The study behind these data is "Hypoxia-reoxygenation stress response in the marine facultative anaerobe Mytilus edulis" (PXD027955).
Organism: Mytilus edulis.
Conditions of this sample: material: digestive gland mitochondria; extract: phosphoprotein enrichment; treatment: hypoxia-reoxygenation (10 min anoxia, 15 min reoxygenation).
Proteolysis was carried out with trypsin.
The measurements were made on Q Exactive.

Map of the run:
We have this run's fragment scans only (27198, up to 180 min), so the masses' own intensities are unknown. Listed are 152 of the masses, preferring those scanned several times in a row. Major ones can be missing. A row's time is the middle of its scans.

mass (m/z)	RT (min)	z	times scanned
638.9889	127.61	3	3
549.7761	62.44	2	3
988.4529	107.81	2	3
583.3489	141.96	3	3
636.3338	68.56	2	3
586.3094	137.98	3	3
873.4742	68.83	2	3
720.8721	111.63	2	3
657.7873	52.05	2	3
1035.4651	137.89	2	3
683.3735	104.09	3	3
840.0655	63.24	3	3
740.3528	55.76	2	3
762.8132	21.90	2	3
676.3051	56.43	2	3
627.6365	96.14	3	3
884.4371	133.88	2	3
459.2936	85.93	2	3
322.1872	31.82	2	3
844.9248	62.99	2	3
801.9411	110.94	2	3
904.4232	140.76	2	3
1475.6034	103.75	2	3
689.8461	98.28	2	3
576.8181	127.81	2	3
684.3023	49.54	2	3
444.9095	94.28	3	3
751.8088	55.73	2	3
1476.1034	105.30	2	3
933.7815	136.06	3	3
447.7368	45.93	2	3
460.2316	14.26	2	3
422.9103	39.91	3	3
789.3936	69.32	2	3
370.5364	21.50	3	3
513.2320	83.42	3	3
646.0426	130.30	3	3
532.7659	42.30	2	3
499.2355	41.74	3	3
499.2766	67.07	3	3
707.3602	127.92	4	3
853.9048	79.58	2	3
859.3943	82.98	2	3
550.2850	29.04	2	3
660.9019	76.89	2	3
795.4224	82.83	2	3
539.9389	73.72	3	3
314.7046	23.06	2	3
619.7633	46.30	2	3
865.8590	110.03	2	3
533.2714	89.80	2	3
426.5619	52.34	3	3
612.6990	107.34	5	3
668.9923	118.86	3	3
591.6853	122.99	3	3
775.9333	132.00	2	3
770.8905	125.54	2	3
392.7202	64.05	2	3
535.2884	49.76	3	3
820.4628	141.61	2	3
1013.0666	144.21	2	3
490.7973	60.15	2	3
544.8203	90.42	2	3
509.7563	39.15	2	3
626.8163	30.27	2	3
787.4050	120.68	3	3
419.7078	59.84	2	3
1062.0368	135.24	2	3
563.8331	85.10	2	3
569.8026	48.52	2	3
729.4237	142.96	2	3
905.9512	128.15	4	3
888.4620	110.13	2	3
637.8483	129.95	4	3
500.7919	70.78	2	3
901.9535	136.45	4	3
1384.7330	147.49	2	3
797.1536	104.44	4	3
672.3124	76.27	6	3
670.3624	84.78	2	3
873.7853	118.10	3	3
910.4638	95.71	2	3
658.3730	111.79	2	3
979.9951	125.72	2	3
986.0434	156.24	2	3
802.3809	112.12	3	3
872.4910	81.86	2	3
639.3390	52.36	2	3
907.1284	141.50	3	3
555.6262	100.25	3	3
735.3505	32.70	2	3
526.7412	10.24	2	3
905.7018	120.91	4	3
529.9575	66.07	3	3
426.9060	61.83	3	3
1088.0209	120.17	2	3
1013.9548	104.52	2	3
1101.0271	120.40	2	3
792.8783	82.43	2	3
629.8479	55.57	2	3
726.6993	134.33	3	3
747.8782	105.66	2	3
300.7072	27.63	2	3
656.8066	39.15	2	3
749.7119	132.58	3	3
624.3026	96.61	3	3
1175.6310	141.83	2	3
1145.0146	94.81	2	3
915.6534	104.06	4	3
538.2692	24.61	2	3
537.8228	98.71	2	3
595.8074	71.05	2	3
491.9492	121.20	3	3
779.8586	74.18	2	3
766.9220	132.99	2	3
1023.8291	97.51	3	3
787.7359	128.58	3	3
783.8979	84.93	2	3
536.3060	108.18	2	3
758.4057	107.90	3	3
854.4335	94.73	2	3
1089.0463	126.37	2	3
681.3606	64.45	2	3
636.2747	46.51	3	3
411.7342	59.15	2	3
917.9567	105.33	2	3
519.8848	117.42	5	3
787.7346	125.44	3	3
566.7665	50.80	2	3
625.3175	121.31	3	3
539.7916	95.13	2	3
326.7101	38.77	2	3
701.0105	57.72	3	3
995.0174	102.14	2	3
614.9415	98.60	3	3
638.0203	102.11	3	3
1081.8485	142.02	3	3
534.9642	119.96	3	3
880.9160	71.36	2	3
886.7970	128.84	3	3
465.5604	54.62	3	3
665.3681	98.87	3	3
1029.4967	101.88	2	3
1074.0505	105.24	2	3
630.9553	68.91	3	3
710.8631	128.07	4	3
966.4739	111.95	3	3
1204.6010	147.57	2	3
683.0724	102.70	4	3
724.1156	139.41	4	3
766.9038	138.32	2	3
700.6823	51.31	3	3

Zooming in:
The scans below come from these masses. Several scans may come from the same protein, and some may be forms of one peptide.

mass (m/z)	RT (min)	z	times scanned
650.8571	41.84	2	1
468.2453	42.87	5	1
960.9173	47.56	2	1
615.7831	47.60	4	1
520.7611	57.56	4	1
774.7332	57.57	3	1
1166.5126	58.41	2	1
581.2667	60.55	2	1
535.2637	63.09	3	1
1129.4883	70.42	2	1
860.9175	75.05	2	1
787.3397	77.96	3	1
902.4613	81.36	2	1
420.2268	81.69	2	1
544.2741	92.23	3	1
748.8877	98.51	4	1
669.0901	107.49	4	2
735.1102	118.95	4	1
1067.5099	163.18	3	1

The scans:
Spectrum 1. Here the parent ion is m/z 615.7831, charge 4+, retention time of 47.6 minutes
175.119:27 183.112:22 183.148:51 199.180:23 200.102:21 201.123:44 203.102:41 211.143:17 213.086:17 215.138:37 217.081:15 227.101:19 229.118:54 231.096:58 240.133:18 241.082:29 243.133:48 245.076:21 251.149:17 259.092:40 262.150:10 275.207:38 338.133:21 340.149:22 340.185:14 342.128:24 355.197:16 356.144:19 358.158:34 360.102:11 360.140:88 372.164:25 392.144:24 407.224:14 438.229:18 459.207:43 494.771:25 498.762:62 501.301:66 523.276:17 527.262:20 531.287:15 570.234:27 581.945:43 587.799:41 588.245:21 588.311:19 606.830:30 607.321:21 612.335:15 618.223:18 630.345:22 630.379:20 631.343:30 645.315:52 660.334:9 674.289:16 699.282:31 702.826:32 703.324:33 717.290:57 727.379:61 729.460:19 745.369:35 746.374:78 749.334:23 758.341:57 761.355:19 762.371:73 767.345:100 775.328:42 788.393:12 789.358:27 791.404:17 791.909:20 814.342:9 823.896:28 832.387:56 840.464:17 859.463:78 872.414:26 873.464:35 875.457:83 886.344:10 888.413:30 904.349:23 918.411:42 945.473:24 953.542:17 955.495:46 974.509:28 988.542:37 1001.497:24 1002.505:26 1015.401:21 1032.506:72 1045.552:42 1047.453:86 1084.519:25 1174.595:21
Peak annotations: a2 (203.102), b2-18 (213.086), b2 (231.096), y2 (275.207), int EEP-18 (338.133), int EEV-18 (340.149), int EPI (340.185), b3-18 (342.128), int PEK (355.197), int EEP (356.144), int EEV (358.158), int EDD (360.102), b3 (360.140), b4 (459.207), y4 (501.301), y9^2 (523.276), b5-18 (570.234), y15^3 (581.945), y10^2 (587.799), b5 (588.245), y5-18 (612.335), y5 (630.345), y11^2 (645.315), b6-18 (699.282), y12^2 (702.826), y12^2 isotope (703.324), b6 (717.290), y6 (745.369), y13-18^2 (758.341), y13^2 (767.345), b7 (814.342), y15^2 (872.414), y7 (873.464), y8 (974.509), y9 (1045.552), y10 (1174.595)
Rank 1: TEEVEEPIEDDEATKDEPEKK, 99%

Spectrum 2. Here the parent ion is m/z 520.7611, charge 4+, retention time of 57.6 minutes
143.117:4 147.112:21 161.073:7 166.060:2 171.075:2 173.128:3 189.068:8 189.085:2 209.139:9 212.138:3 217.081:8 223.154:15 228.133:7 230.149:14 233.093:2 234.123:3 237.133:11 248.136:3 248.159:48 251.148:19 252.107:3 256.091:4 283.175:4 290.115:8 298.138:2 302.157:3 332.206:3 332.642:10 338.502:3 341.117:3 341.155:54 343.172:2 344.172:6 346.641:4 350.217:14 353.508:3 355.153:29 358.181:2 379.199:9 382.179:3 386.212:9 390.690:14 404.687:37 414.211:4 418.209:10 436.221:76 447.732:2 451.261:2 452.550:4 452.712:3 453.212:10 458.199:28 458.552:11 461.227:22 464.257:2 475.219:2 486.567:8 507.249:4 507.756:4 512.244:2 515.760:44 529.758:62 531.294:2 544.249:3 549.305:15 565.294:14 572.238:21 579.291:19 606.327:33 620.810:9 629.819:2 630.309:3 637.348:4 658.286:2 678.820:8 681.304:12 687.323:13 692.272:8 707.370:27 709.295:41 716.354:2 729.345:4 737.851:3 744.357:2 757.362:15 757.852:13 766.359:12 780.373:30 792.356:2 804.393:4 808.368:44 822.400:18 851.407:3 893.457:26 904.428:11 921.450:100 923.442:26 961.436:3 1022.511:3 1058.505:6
Peak annotations: y1 (147.112), int GM-28 (161.073), int GM (189.068), int TD-28 (189.085), int HV-28 (209.139), int TD (217.081), int LH-28 (223.154), int GIG (228.133), y2-18 (230.149), int MT (233.093), int HV (237.133), y2 (248.159), int LH (251.148), int NH (252.107), int GMT (290.115), b3 (343.172), b6-17^2 (346.641), int HVL (350.217), b9^3 (353.508), b6^2 (355.153), y3 (379.199), b7^2 (404.687), y4-18 (418.209), y4 (436.221), int LHVT (451.261), b8-17^2 (452.712), b4 (458.199), b12^3 (458.552), b8^2 (461.227), int NHVL (464.257), b9^2 (529.758), y5-18 (531.294), a5 (544.249), y5 (549.305), b5 (572.238), b10^2 (579.291), y6 (606.327), b11-18^2 (620.810), b11^2 (629.819), b12-17^2 (678.820), a6 (681.304), b12^2 (687.323), b6-17 (692.272), y7 (707.370), b6 (709.295), b13-17^2 (729.345), b13^2 (737.851), b14-18^2 (757.362), b14-17^2 (757.852), b14^2 (766.359), a7 (780.373), y8-18 (804.393), b7 (808.368), y8 (822.400), b16^2 (851.407), a8 (893.457), b8-17 (904.428), b8 (921.450), y9 (923.442), y10 (1022.511), b9 (1058.505)
Rank 1: ADRDNHVLHVTDTGIGMTK, 99%

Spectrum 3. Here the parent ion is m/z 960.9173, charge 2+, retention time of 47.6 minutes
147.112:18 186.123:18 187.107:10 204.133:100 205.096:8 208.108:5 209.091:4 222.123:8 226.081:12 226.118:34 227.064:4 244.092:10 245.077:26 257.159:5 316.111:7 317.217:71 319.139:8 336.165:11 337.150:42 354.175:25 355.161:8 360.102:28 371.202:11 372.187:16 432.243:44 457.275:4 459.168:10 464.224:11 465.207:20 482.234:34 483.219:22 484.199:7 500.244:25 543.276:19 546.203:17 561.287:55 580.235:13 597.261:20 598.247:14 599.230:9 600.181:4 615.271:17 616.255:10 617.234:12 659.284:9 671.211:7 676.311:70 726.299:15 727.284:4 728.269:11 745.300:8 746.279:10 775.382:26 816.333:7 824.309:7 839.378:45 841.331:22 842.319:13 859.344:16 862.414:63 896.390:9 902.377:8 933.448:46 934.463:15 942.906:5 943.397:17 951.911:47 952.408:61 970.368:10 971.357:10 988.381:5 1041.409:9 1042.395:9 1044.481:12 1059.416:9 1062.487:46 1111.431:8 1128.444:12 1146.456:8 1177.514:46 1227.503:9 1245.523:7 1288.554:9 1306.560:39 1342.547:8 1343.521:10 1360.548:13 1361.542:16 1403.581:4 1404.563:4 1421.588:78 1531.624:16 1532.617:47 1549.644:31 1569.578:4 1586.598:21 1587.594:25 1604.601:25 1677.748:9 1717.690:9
Peak annotations: y1 (147.112), y2-18 (186.123), y2-17 (187.107), y2 (204.133), b2-18 (226.081), b2-17 (227.064), b2 (244.092), int DE (245.077), int KQ (257.159), int DEA (316.111), y3 (317.217), b3-18 (354.175), b3-17 (355.161), int DED (360.102), int NKQ (371.202), b3 (372.187), y4 (432.243), int VDED (459.168), b4-18 (482.234), b4-17 (483.219), b4 (500.244), y5-18 (543.276), y5 (561.287), b5-18 (597.261), b5-17 (598.247), b5 (615.271), y6-17 (659.284), y6 (676.311), b6-18 (726.299), b6-17 (727.284), b13^2 (745.300), y7 (775.382), y15^2 (839.378), b7-18 (841.331), b7-17 (842.319), b7 (859.344), y8 (862.414), y16^2 (896.390), y9 (933.448), prec-18^2 (951.911), prec-17^2 (952.408), b8-18 (970.368), b8-17 (971.357), b8 (988.381), b9-18 (1041.409), b9-17 (1042.395), y10-18 (1044.481), b9 (1059.416), y10 (1062.487), b10-18 (1128.444), b10 (1146.456), y11 (1177.514), b11-18 (1227.503), b11 (1245.523), y12-18 (1288.554), y12 (1306.560), b12-18 (1342.547), b12-17 (1343.521), b12 (1360.548), b12 isotope (1361.542), y13-18 (1403.581), y13-17 (1404.563), y13 (1421.588), y14-18 (1531.624), y14-17 (1532.617), y14 (1549.644), b14-18 (1586.598), b14-17 (1587.594), b14 (1604.601), y15 (1677.748), b15 (1717.690)
Rank 1: ENKQDEDEASVDEDIGK, 99%

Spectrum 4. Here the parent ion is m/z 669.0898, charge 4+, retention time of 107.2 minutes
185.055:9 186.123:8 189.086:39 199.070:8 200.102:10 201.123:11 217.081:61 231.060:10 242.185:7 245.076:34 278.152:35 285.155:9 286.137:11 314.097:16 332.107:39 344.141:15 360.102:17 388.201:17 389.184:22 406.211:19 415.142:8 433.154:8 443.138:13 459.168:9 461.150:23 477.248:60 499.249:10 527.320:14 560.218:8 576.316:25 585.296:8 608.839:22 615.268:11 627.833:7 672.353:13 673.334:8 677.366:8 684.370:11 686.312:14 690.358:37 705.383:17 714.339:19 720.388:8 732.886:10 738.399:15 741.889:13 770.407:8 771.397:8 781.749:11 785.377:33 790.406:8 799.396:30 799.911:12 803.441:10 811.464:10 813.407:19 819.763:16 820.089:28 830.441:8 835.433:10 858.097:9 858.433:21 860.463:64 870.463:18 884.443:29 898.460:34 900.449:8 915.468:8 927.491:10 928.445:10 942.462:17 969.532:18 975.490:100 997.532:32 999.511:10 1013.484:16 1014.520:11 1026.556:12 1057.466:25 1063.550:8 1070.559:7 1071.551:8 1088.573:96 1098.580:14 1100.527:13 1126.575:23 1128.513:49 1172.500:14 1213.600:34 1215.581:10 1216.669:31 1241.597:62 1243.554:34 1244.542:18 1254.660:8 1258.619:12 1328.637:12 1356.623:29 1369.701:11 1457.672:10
Peak annotations: a2 (189.086), b2-18 (199.070), int AQ (200.102), b2 (217.081), int DD (231.060), int IK (242.185), int DE (245.076), y2 (278.152), int GLN (285.155), int LDG (286.137), b3-18 (314.097), b3 (332.107), int DEV (344.141), int DDE (360.102), y3-18 (388.201), y3-17 (389.184), y3 (406.211), a4 (433.154), b4-18 (443.138), int DDEV (459.168), b4 (461.150), y4 (477.248), b5 (560.218), y5 (576.316), y11^2 (608.839), y18^3 (672.353), y6-17 (673.334), y6 (690.358), y19^3 (705.383), y20^3 (738.399), b22^3 (799.396), y7 (803.441), y22^3 (819.763), y23^3 (858.097), y23^3 isotope (858.433), y8 (860.463), y9 (975.490), y18-17^2 (999.511), y10-18 (1070.559), y10-17 (1071.551), y10 (1088.573), y20-17^2 (1098.580), y11 (1216.669), b13 (1457.672)
Rank 1: TDDEVVAREEEAIKLDGLNVAQMK, 99%

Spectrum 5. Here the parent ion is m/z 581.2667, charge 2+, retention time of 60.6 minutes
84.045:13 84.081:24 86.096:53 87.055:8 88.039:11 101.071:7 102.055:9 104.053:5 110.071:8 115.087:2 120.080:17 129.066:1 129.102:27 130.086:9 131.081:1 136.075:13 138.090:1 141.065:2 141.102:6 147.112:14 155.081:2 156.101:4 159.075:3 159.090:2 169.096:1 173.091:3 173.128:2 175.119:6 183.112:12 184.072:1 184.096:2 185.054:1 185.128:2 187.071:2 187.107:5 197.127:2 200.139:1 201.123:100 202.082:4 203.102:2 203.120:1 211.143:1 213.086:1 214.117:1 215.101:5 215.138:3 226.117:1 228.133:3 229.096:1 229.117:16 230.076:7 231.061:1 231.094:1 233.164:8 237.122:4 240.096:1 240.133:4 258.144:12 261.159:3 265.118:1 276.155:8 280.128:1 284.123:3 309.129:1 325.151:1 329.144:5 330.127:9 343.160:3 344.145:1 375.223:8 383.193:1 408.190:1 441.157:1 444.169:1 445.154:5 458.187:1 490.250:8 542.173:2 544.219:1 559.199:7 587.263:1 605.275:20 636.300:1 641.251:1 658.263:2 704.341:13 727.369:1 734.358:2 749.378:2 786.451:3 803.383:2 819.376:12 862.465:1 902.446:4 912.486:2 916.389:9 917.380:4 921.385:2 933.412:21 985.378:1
Peak annotations: imm E-18 (84.045), imm K-17 (84.081), imm L/I (86.096), imm N (87.055), a1 (88.039), imm E (102.055), y1-18 (129.102), y1-17 (130.086), y1 (147.112), int DV-28 (187.107), int LN-28 (200.139), a2 (201.123), int ND-28 (202.082), int DV (215.101), int LN (228.133), b2 (229.117), int ND (230.076), int DD (231.061), y2-18 (258.144), y2 (276.155), b3-18 (325.151), int NDV (329.144), int DVD (330.127), b3 (343.160), int DVE (344.145), y3 (375.223), b4-17 (441.157), int NDVD (444.169), int DVDD (445.154), b4 (458.187), y4 (490.250), y5-18 (587.263), y5 (605.275), y6 (704.341), y7 (819.376), y8-17 (916.389), y8 (933.412)
Rank 1: DLNDVDDVEK, 99%

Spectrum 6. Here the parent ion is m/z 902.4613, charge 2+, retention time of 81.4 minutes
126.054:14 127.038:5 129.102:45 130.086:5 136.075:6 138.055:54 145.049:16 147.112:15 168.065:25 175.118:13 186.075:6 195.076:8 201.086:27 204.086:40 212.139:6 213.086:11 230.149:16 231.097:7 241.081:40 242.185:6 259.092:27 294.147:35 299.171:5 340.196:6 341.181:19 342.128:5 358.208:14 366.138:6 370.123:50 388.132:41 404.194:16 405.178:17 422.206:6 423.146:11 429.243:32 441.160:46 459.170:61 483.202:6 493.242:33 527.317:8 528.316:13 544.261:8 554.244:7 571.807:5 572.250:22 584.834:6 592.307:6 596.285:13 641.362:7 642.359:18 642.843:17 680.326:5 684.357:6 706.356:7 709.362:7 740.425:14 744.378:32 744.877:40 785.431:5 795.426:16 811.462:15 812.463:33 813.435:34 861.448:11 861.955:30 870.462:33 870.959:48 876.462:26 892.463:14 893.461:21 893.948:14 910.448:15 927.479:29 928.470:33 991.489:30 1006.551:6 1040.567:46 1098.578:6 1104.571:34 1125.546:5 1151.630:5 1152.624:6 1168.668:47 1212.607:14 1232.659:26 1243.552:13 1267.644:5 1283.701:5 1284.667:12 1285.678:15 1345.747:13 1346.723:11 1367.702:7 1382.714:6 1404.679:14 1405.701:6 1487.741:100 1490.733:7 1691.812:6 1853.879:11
Peak annotations: y1-18 (129.102), y1-17 (130.086), y1 (147.112), y2-64 (230.149), a2 (231.097), b2-18 (241.081), b2 (259.092), y2 (294.147), int VAQ (299.171), y3-64 (358.208), b3-18 (370.123), b3 (388.132), y3-18 (404.194), y3-17 (405.178), y3 (422.206), y4-64 (429.243), b4-18 (441.160), b4 (459.170), y4 (493.242), y5-64 (528.316), a5 (544.261), b5-18 (554.244), b5 (572.250), y5 (592.307), y6-64 (642.359), y6 (706.356), b7-18 (795.426), y8-64 (812.463), b7 (813.435), prec-64^2 (870.462), prec-64^2 isotope (870.959), y8 (876.462), prec-18^2 (893.461), prec-17^2 (893.948), b8-18 (910.448), b8 (928.470), y9 (991.489), y10-64 (1040.567), b10 (1098.578), y10 (1104.571), y11-64 (1168.668), b11 (1212.607), y11 (1232.659), y12 (1345.747), b13 (1382.714)
Rank 1: EEEAIKLDGLNVAQM(ox)K, 99%

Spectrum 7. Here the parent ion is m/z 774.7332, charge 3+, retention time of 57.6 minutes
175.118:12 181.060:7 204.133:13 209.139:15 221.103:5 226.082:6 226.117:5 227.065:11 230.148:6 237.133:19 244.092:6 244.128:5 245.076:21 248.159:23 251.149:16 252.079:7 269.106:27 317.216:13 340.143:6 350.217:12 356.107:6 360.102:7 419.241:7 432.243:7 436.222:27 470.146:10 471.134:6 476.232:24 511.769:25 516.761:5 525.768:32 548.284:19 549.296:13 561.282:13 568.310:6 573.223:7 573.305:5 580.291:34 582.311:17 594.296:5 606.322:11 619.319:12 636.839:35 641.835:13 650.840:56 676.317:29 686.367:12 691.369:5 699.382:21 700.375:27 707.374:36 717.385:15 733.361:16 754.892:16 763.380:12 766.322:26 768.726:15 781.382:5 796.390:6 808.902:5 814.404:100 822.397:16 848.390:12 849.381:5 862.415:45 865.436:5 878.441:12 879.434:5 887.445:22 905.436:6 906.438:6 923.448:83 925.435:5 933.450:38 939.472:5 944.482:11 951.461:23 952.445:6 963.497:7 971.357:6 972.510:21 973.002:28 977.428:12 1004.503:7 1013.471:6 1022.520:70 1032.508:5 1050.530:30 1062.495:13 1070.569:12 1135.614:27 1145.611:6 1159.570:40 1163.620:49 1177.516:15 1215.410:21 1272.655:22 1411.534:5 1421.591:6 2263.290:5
Against scan 2, the neutral mass is about 242.16 Da heavier. The peaks in common include scan 2's y2, y4, y5, y6, y7, y8, y9 and y10. Moved by the same mass, divided by the ion's charge: that scan's b5 to 814.404 (b7 here), b6 to 951.461 (b8 here), b6^2 to 476.232 (b8^2 here), b7 to 1050.530 (b9 here), b7^2 to 525.768 (b9^2 here).
Peak annotations: int HV-28 (209.139), y2-18 (230.148), int HV (237.133), y2 (248.159), int LH (251.149), int HVL (350.217), y4 (436.222), b8^2 (476.232), y10^2 (511.769), b9-18^2 (516.761), b9^2 (525.768), y5 (549.296), b10-18^2 (573.305), y11^2 (580.291), b10^2 (582.311), y6 (606.322), y12^2 (636.839), b11-18^2 (641.835), b11^2 (650.840), y13^2 (686.367), b12-18^2 (691.369), b6 (699.382), b12^2 (700.375), y7 (707.374), y14^2 (754.892), prec-18^3 (768.726), b7-18 (796.390), b7 (814.404), y8 (822.397), b16-18^2 (878.441), b16^2 (887.445), y9-18 (905.436), y9 (923.448), b8-18 (933.450), y17-17^2 (939.472), b8 (951.461), b18-18^2 (963.497), b18^2 (972.510), y10-18 (1004.503), y10 (1022.520), b9-18 (1032.508), b9 (1050.530), a10 (1135.614), b10-18 (1145.611), y11 (1159.570), b10 (1163.620), y12 (1272.655)
Rank 1: IKADRDN(deam)HVLHVTDTGIGMTK, 95%

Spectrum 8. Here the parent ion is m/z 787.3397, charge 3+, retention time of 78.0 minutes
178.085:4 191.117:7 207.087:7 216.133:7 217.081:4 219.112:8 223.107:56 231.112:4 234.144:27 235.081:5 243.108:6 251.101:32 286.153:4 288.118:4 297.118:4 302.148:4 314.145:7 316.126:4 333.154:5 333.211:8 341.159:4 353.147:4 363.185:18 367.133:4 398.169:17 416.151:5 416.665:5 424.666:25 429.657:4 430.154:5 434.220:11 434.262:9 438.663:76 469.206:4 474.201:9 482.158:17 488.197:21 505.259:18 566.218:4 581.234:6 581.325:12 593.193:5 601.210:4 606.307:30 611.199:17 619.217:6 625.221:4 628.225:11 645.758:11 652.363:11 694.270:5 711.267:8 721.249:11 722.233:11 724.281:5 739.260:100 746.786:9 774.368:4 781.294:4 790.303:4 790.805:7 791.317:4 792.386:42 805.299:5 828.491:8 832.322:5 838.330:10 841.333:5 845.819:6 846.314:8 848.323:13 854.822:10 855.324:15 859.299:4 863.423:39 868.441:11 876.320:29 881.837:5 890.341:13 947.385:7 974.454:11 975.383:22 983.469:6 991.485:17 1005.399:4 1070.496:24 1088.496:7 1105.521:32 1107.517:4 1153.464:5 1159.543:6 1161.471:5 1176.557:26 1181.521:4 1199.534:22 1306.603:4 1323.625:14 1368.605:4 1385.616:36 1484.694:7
Peak annotations: int AF-28 (191.117), y2-18 (216.133), int ES (217.081), int AF (219.112), y2 (234.144), b2-17 (235.081), int VW (286.153), int SEA (288.118), int WE (316.126), y3 (333.211), b3 (367.133), b7-18^2 (429.657), b7-17^2 (430.154), y4 (434.262), b7^2 (438.663), b4 (482.158), b8^2 (488.197), b9^2 (581.234), y5 (581.325), b5-18 (593.193), b5 (611.199), b10^2 (645.758), y6 (652.363), a6 (711.267), b6-18 (721.249), b6-17 (722.233), b6 (739.260), b12^2 (746.786), b13-18^2 (781.294), b13^2 (790.303), b13^2 isotope (790.805), b14-18^2 (845.819), b14-17^2 (846.314), a7 (848.323), b14^2 (854.822), b14^2 isotope (855.324), b7-17 (859.299), y8 (868.441), b7 (876.320), b15-17^2 (881.837), b15^2 (890.341), b8 (975.383), y9 (983.469), b17-18^2 (1005.399), y10 (1070.496), b9 (1161.471), y11-18 (1181.521), y11 (1199.534), y12 (1385.616), y13 (1484.694)
Rank 1: HNDDEQHVWESDSEAFTVSK, 99%
Probable second peptide in the scan: SYFANQAWTAASEK/2 at m/z 787.37, with b2 (251.101), y3 (363.185), b3 (398.169), y4 (434.220), b4 (469.206), y5 (505.259), y6 (606.307), y7 (792.386), y8 (863.423), y9 (991.485), y10 (1105.521), y11 (1176.557), y12 (1323.625)

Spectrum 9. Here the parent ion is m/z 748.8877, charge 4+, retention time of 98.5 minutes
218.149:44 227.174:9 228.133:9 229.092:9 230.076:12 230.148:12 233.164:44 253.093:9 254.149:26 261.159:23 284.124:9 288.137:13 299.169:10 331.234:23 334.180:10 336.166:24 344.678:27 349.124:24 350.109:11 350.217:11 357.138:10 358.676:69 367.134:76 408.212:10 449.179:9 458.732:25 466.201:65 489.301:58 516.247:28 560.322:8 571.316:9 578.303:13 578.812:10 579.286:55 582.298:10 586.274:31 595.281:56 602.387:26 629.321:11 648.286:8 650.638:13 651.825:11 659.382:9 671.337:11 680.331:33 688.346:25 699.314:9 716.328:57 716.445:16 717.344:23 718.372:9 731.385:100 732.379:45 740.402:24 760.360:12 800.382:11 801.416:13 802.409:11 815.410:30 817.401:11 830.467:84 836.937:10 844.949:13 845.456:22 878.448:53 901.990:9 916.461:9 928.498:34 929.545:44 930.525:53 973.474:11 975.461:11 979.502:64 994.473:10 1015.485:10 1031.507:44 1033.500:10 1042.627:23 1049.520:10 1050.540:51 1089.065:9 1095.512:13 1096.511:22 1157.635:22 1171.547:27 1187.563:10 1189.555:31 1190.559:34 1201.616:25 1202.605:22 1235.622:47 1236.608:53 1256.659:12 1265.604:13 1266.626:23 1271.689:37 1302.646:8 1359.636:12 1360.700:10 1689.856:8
Peak annotations: y2 (218.149), int NL (228.133), int NN (229.092), b2 (230.076), int TK (230.148), y3 (331.234), b3-18 (349.124), b3-17 (350.109), int HVL (350.217), b6^2 (358.676), b3 (367.134), b7^2 (408.212), b4-17 (449.179), b8^2 (458.732), b4 (466.201), y5 (489.301), b9^2 (516.247), b5 (579.286), b11-18^2 (586.274), b11^2 (595.281), y6 (602.387), b12^2 (651.825), b13-18^2 (671.337), b13^2 (680.331), b6-17 (699.314), b7 (815.410), y8 (830.467), y16^2 (844.949), y16^2 isotope (845.456), b8 (916.461), y9 (929.545), y10 (1042.627), y11 (1157.635), b11-18 (1171.547), b11 (1189.555), b11 isotope (1190.559), y12 (1271.689), b12 (1302.646)
Rank 1: DNHVLHVTDTGIGMTKNDLVNNLGTIAK isolated at M+2, 95%

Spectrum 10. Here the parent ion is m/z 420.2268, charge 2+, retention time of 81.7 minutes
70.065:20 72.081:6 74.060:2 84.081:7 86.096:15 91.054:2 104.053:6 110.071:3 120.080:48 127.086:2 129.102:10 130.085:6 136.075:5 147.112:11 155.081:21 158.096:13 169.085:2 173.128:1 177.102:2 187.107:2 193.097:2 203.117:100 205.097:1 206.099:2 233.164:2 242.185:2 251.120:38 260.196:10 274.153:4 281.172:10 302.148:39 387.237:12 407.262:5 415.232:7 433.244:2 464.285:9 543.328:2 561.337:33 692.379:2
Peak annotations: imm P (70.065), imm K-17 (84.081), imm L/I (86.096), imm M (104.053), imm F (120.080), int PG-28 (127.086), y1-18 (129.102), y1-17 (130.085), y1 (147.112), int PG (155.081), int GF-28 (177.102), int GF (205.097), y2-18 (242.185), a2 (251.120), y2 (260.196), y5^2 (281.172), int PGF (302.148), y3 (407.262), int PGFL (415.232), y4 (464.285), y5 (561.337), y6 (692.379)
Rank 1: FMPGFLK, 99%

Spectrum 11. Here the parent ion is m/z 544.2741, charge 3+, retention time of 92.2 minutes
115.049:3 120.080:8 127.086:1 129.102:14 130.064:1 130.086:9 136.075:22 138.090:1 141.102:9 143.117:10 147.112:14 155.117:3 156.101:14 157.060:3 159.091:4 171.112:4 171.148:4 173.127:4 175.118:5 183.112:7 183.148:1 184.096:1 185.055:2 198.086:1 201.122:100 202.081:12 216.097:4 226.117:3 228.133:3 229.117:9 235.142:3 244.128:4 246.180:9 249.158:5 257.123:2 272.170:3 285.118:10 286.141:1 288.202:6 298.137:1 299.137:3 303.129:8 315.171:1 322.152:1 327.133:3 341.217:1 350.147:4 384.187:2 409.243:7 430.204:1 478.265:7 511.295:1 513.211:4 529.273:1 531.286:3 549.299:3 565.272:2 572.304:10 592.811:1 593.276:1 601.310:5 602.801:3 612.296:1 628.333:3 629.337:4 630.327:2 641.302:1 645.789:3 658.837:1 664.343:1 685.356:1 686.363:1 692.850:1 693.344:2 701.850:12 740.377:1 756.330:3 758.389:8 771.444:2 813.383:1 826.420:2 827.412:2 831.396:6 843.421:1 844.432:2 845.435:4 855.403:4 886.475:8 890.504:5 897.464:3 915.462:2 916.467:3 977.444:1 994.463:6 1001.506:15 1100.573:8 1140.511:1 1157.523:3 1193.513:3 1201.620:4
Peak annotations: y1-18 (129.102), y1-17 (130.086), imm Y (136.075), y1 (147.112), imm W (159.091), int NT-18 (198.086), a2 (201.122), int SN (202.081), int NT (216.097), b2 (229.117), int DK (244.128), y2 (246.180), int SNT-18 (285.118), b3-18 (298.137), int YY-28 (299.137), int SNT (303.129), int WY-28 (322.152), int YY (327.133), int WY (350.147), y3 (409.243), int DKW (430.204), int WYY (513.211), int VDKW (529.273), y4 (572.304), y9^2 (601.310), b6-18 (612.296), int KWYY (641.302), y11-18^2 (692.850), y11-17^2 (693.344), y11^2 (701.850), y5 (758.389), y6 (886.475), y7 (1001.506), y8 (1100.573), y9 (1201.620)
Rank 1: DISNTVDKWYYVK, 99%

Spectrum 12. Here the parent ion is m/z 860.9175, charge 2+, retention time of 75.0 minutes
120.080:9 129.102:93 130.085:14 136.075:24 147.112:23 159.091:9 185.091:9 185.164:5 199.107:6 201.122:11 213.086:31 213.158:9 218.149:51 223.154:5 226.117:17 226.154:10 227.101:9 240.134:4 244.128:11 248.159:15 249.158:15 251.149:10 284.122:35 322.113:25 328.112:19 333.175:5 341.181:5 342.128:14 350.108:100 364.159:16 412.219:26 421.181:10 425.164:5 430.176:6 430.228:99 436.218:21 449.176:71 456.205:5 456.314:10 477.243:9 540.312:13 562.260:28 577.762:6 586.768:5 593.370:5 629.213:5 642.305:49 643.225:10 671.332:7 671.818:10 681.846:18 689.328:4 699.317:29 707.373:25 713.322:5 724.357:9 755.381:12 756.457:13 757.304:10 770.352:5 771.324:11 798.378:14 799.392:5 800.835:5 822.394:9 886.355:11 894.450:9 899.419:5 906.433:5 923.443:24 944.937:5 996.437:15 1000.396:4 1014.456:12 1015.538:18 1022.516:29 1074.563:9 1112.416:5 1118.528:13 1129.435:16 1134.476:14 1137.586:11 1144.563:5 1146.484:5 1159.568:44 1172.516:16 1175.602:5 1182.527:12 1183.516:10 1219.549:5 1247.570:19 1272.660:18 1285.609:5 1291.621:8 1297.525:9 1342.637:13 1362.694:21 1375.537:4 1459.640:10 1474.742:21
Compared with scan 2, the neutral mass is about 359.19 Da lighter. Recurring here: that scan's y1, y2, y4, y7, y8, y9 and y10. Moved by the same mass, divided by the ion's charge: scan 2's b6 to 350.108 (b3 here), b7 to 449.176 (b4 here), b8 to 562.260 (b5 here), b9 to 699.317 (b6 here), b14^2 to 586.768 (b11^2 here).
Peak annotations: y1-18 (129.102), y1-17 (130.085), y1 (147.112), y2 (248.159), a3 (322.113), b3 (350.108), a4 (421.181), y4 (436.218), b4 (449.176), b5 (562.260), b11-18^2 (577.762), b11^2 (586.768), b13^2 (671.818), b6 (699.317), y7 (707.373), b7 (798.378), y8 (822.394), b8 (899.419), y9 (923.443), b9-18 (996.437), b9 (1014.456), y10 (1022.516), y11 (1159.568), b11 (1172.516), y12 (1272.660), b12 (1285.609), b13 (1342.637)
Rank 1: DN(-nh3)HVLHVTDTGIGMTK, 70%

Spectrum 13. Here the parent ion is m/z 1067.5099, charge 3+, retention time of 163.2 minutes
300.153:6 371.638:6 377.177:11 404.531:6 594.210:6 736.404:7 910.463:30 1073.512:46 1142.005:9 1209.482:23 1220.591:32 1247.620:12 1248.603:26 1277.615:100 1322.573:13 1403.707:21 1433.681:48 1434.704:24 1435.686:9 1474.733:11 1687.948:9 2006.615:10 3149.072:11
Peak annotations: b3 (300.153), y3 (377.177), y6 (736.404), y8 (910.463), y9 (1073.512), b12 (1209.482), y10 (1220.591), y11 (1277.615), b13 (1322.573), y13 (1433.681), b14 (1435.686)
Rank 1: LGEASSATEM(ox)TDLIGQFGVGFYSSFLVSDR, 90%

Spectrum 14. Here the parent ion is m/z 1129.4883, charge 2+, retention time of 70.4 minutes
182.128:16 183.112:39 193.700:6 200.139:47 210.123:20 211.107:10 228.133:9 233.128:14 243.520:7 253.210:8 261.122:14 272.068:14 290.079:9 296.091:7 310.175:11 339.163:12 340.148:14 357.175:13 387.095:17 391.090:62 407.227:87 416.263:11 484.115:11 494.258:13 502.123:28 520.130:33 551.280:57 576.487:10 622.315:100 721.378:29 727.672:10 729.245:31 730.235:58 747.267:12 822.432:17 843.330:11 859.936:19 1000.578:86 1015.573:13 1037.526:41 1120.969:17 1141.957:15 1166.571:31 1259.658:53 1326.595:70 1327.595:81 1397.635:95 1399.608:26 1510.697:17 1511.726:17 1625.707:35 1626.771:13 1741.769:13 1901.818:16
Peak annotations: a2 (200.139), b2-18 (210.123), b2-17 (211.107), b2 (228.133), int PY-28 (233.128), int PY (261.122), int EC(cam)-18 (272.068), int EC(cam) (290.079), y2 (310.175), b3-18 (339.163), b3-17 (340.148), b3 (357.175), int C(cam)DD (391.090), y3 (407.227), y4 (494.258), int EC(cam)DD (520.130), y5 (551.280), y6 (622.315), y7 (721.378), b6-18 (729.245), b6-17 (730.235), y8 (822.432), y10 (1037.526), y11 (1166.571), y12 (1326.595), y12 isotope (1327.595), y13 (1397.635)
Rank 1: QVEC(cam)DDLAC(cam)ENTTVAGSPYK isolated at M+1, 99%

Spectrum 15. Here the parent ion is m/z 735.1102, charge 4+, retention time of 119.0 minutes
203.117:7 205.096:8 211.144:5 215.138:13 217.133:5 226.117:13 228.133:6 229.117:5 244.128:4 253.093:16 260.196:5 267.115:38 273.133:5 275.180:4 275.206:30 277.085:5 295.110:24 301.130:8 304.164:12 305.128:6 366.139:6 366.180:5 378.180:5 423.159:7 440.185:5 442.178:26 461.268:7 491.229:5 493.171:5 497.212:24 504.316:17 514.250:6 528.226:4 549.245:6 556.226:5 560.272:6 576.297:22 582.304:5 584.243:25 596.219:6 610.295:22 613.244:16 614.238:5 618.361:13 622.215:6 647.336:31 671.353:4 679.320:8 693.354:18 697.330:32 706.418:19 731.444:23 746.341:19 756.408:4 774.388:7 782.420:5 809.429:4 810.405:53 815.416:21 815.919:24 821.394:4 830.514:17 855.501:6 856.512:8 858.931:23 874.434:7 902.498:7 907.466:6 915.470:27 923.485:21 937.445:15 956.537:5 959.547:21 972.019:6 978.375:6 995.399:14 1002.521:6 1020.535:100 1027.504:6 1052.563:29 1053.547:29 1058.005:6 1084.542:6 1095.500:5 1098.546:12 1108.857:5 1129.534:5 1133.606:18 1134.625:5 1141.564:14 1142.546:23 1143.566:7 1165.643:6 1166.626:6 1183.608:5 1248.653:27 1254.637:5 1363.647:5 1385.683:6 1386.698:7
Peak annotations: int IP (211.144), int NI (228.133), int DI (229.117), int DK (244.128), int HD (253.093), a2 (267.115), y2 (275.206), b2 (295.110), b3-64 (378.180), b3 (442.178), y4 (461.268), int PFHD (497.212), a4 (528.226), b5-64 (549.245), b4 (556.226), int PLYAD (560.272), y5 (576.297), b5-17 (596.219), int PFHDI (610.295), b5 (613.244), y6 (647.336), y12^2 (693.354), y7 (810.405), y14^2 (815.416), y14^2 isotope (815.919), y15^2 (858.931), y16^2 (915.470), y8 (923.485), y17^2 (972.019), b9-17 (978.375), b9 (995.399), y9-18 (1002.521), y9 (1020.535), y10 (1133.606), y11 (1248.653), y12 (1385.683), y25-18^2 (1386.698)
Rank 1: M(ox)FFNGPNGNIISPFHDIPLYADADKK, 99%

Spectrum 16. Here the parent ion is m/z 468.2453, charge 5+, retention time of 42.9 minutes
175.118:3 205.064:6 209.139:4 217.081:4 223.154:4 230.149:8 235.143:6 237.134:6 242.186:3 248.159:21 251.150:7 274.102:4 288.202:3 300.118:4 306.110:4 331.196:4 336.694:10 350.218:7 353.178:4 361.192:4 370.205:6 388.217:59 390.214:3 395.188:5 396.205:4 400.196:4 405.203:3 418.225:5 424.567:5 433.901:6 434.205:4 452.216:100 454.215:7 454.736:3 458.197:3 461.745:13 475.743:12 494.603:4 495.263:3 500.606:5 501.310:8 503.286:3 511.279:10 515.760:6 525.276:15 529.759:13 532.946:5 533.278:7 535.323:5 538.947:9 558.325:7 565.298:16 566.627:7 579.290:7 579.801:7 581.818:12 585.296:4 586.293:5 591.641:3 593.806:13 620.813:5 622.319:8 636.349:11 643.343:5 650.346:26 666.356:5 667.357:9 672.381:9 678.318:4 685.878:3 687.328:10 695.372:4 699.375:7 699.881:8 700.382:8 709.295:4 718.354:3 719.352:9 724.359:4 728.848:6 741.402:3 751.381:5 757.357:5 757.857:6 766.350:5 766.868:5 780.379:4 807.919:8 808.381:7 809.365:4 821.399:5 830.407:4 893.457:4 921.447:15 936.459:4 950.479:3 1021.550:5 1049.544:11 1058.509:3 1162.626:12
Peak annotations: int GM(ox) (205.064), int HV-28 (209.139), int TD (217.081), int LH-28 (223.154), y2-18 (230.149), int HV (237.134), b2 (242.186), y2 (248.159), int LH (251.150), int DTG (274.102), int GM(ox)T (306.110), y3-64 (331.196), int HVL (350.218), y7-18^2 (353.178), b10^3 (388.217), b11^3 (433.901), y4-18 (434.205), y4 (452.216), int ADRD (458.197), b8^2 (475.743), b13^3 (500.606), b9^2 (525.276), b14^3 (538.947), y6-64 (558.325), y5 (565.298), b10^2 (581.818), b16^3 (591.641), y6 (622.319), b11^2 (650.346), b6 (699.375), b12^2 (699.881), b12^2 isotope (700.382), b13-18^2 (741.402), b14^2 (807.919), b8 (950.479), a9 (1021.550), b9 (1049.544), b10 (1162.626)
Rank 1: IKADRDNHVLHVTDTGIGM(ox)TK, 99%

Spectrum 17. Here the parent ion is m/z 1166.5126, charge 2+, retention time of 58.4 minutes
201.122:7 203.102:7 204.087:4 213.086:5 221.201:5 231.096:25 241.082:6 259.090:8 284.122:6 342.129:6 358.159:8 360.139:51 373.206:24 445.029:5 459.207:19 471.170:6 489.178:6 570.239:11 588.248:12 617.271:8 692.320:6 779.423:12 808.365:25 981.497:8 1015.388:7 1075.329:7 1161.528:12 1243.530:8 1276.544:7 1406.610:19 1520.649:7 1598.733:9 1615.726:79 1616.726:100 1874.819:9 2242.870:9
Against scan 1, the neutral mass is about 128.09 Da lighter. Shared peaks include scan 1's b2, b3, b4 and b5. Moved by the same mass, divided by the ion's charge: scan 1's y4 to 373.206 (y3 here), y6 to 617.271 (y5 here), y15^2 to 808.365 (y14^2 here).
Peak annotations: a2 (203.102), b2-18 (213.086), b2 (231.096), int EE-18 (241.082), int EE (259.090), b3-18 (342.129), int EEV (358.159), b3 (360.139), y3 (373.206), b4 (459.207), int DEPE (471.170), b5-18 (570.239), b5 (588.248), y5 (617.271), y14^2 (808.365), y10 (1161.528), y11 (1276.544), y14 (1615.726), y14 isotope (1616.726)
Rank 1: TEEVEEPIEDDEATKDEPEK, 90%

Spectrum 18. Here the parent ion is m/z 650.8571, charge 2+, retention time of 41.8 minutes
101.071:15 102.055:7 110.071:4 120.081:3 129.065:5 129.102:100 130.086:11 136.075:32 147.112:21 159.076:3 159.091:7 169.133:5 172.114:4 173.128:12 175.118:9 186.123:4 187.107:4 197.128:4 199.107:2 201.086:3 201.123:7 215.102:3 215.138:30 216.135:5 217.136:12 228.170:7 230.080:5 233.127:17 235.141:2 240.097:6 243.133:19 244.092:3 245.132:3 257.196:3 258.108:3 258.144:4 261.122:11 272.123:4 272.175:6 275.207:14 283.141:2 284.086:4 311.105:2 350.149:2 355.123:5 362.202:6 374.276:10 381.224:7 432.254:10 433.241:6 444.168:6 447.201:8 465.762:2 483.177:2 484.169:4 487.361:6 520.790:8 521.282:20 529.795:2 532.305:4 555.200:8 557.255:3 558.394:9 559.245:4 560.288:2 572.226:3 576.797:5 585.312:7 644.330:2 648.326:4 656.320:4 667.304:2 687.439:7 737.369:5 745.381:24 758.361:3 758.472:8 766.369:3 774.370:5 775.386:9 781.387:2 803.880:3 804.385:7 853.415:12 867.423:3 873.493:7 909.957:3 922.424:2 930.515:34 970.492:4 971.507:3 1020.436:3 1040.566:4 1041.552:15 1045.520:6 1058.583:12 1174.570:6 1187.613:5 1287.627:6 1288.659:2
Peak annotations: imm Q (101.071), imm E (102.055), y1-18 (129.102), y1-17 (130.086), y1 (147.112), a2 (215.138), b2 (243.133), int GDA (244.092), y2-18 (257.196), int AEA (272.123), y2 (275.207), y3 (374.276), y9^2 (465.762), y4 (487.361), y10-18^2 (520.790), y10-17^2 (521.282), y10^2 (529.795), y5 (558.394), y11-18^2 (585.312), y6 (687.439), y7 (758.472), y8 (873.493), y9 (930.515), y10-18 (1040.566), y10-17 (1041.552), y10 (1058.583), y11 (1187.613)
Rank 1: IEQGDAEAIVKK, 99%
Probable second peptide in the scan: VDYM(ox)QDVASQK/2 at m/z 650.30, with b2 (215.102), y3 (362.202), y4 (433.241), y5 (532.305), y7 (775.386), y8 (922.424)

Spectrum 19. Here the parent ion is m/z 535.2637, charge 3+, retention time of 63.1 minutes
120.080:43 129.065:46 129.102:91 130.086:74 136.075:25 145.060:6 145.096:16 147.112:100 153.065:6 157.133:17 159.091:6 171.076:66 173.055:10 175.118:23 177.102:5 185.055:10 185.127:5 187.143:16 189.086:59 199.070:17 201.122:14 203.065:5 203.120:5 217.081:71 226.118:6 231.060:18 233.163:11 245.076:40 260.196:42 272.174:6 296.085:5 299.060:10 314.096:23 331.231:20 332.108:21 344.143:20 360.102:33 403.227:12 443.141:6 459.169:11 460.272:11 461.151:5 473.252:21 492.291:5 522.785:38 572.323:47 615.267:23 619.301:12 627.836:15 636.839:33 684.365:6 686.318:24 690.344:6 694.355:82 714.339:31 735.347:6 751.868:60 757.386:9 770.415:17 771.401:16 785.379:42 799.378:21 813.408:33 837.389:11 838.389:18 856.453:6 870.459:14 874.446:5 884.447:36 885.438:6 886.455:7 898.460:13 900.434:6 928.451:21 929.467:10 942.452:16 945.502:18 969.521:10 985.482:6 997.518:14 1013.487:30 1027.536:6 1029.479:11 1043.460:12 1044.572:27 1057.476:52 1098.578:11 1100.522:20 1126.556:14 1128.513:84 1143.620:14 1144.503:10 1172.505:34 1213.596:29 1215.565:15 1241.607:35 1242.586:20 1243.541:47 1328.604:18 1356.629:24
Relative to scan 4, the neutral mass is about 1069.56 Da lighter. Shared peaks include that scan's b2, b3 and b4. Moved by the same mass: scan 4's y11 to 147.112 (y1 here).
Peak annotations: y1-18 (129.102), y1-17 (130.086), y1 (147.112), a2 (189.086), b2-18 (199.070), b2 (217.081), y2 (260.196), b3-18 (314.096), y3 (331.231), b3 (332.108), int DEV (344.143), int DDE (360.102), b4-18 (443.141), int DDEV (459.169), y4 (460.272), b4 (461.151), y8^2 (473.252), y9^2 (522.785), y10^2 (572.323), y11-18^2 (627.836), y11^2 (636.839), y12^2 (694.355), y13^2 (751.868), y7-18 (856.453), y7 (874.446), y8 (945.502), y9-17 (1027.536), y9 (1044.572), y10 (1143.620), b10 (1144.503)
Rank 1: TDDEVVAREEEAIK, 99%

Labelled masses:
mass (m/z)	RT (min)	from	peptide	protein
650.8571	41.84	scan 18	IEQGDAEAIVKK	Inorganic pyrophosphatase (A0A8S3TC42)
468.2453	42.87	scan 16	IKADRDNHVLHVTDTGIGM(ox)TK	HSP90B (A0A8S3S5L7)
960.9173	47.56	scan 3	ENKQDEDEASVDEDIGK	HSP90B (A0A8S3S5L7)
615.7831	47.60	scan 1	TEEVEEPIEDDEATKDEPEKK	HSP90B (A0A8S3S5L7)
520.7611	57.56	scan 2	ADRDNHVLHVTDTGIGMTK	HSP90B (A0A8S3S5L7)
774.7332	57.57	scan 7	IKADRDN(deam)HVLHVTDTGIGMTK	HSP90B (A0A8S3S5L7)
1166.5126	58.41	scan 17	TEEVEEPIEDDEATKDEPEK	HSP90B (A0A8S3S5L7)
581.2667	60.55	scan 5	DLNDVDDVEK	Inorganic pyrophosphatase (A0A8S3TC42)
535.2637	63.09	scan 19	TDDEVVAREEEAIK	HSP90B (A0A8S3S5L7)
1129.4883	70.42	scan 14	QVEC(cam)DDLAC(cam)ENTTVAGSPYK isolated at M+1	Inorganic pyrophosphatase (A0A8S3TC42)
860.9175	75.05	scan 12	DN(-nh3)HVLHVTDTGIGMTK (uncertain)	HSP90B (A0A8S3S5L7), if the peptide is right
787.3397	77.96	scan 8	HNDDEQHVWESDSEAFTVSK	HSP90B (A0A8S3S5L7)
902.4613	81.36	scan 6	EEEAIKLDGLNVAQM(ox)K	HSP90B (A0A8S3S5L7)
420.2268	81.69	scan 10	FMPGFLK	Inorganic pyrophosphatase (A0A8S3TC42)
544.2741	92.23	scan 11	DISNTVDKWYYVK	Inorganic pyrophosphatase (A0A8S3TC42)
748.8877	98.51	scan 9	DNHVLHVTDTGIGMTKNDLVNNLGTIAK isolated at M+2	HSP90B (A0A8S3S5L7)
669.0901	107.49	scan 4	TDDEVVAREEEAIKLDGLNVAQMK	HSP90B (A0A8S3S5L7)
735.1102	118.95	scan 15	M(ox)FFNGPNGNIISPFHDIPLYADADKK	Inorganic pyrophosphatase (A0A8S3TC42)
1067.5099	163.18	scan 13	LGEASSATEM(ox)TDLIGQFGVGFYSSFLVSDR	HSP90B (A0A8S3S5L7)

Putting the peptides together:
- Scans 1, 2, 3, 4, 6, 7, 8, 9, 13, 16, 17 and 19: 11 peptides of HSP90B (MEDL_30204, A0A8S3S5L7). These scans cover residues 23-39, 46-69, 138-170, 180-209, 216-235 and 287-307 of its 312 residues. Scan 12 may belong here too.
- Scans 5, 10, 11, 14, 15 and 18: 6 peptides of Inorganic pyrophosphatase (MEDL_43869, A0A8S3TC42). These scans cover residues 34-59, 185-201, 251-282 and 291-303 of its 304 residues.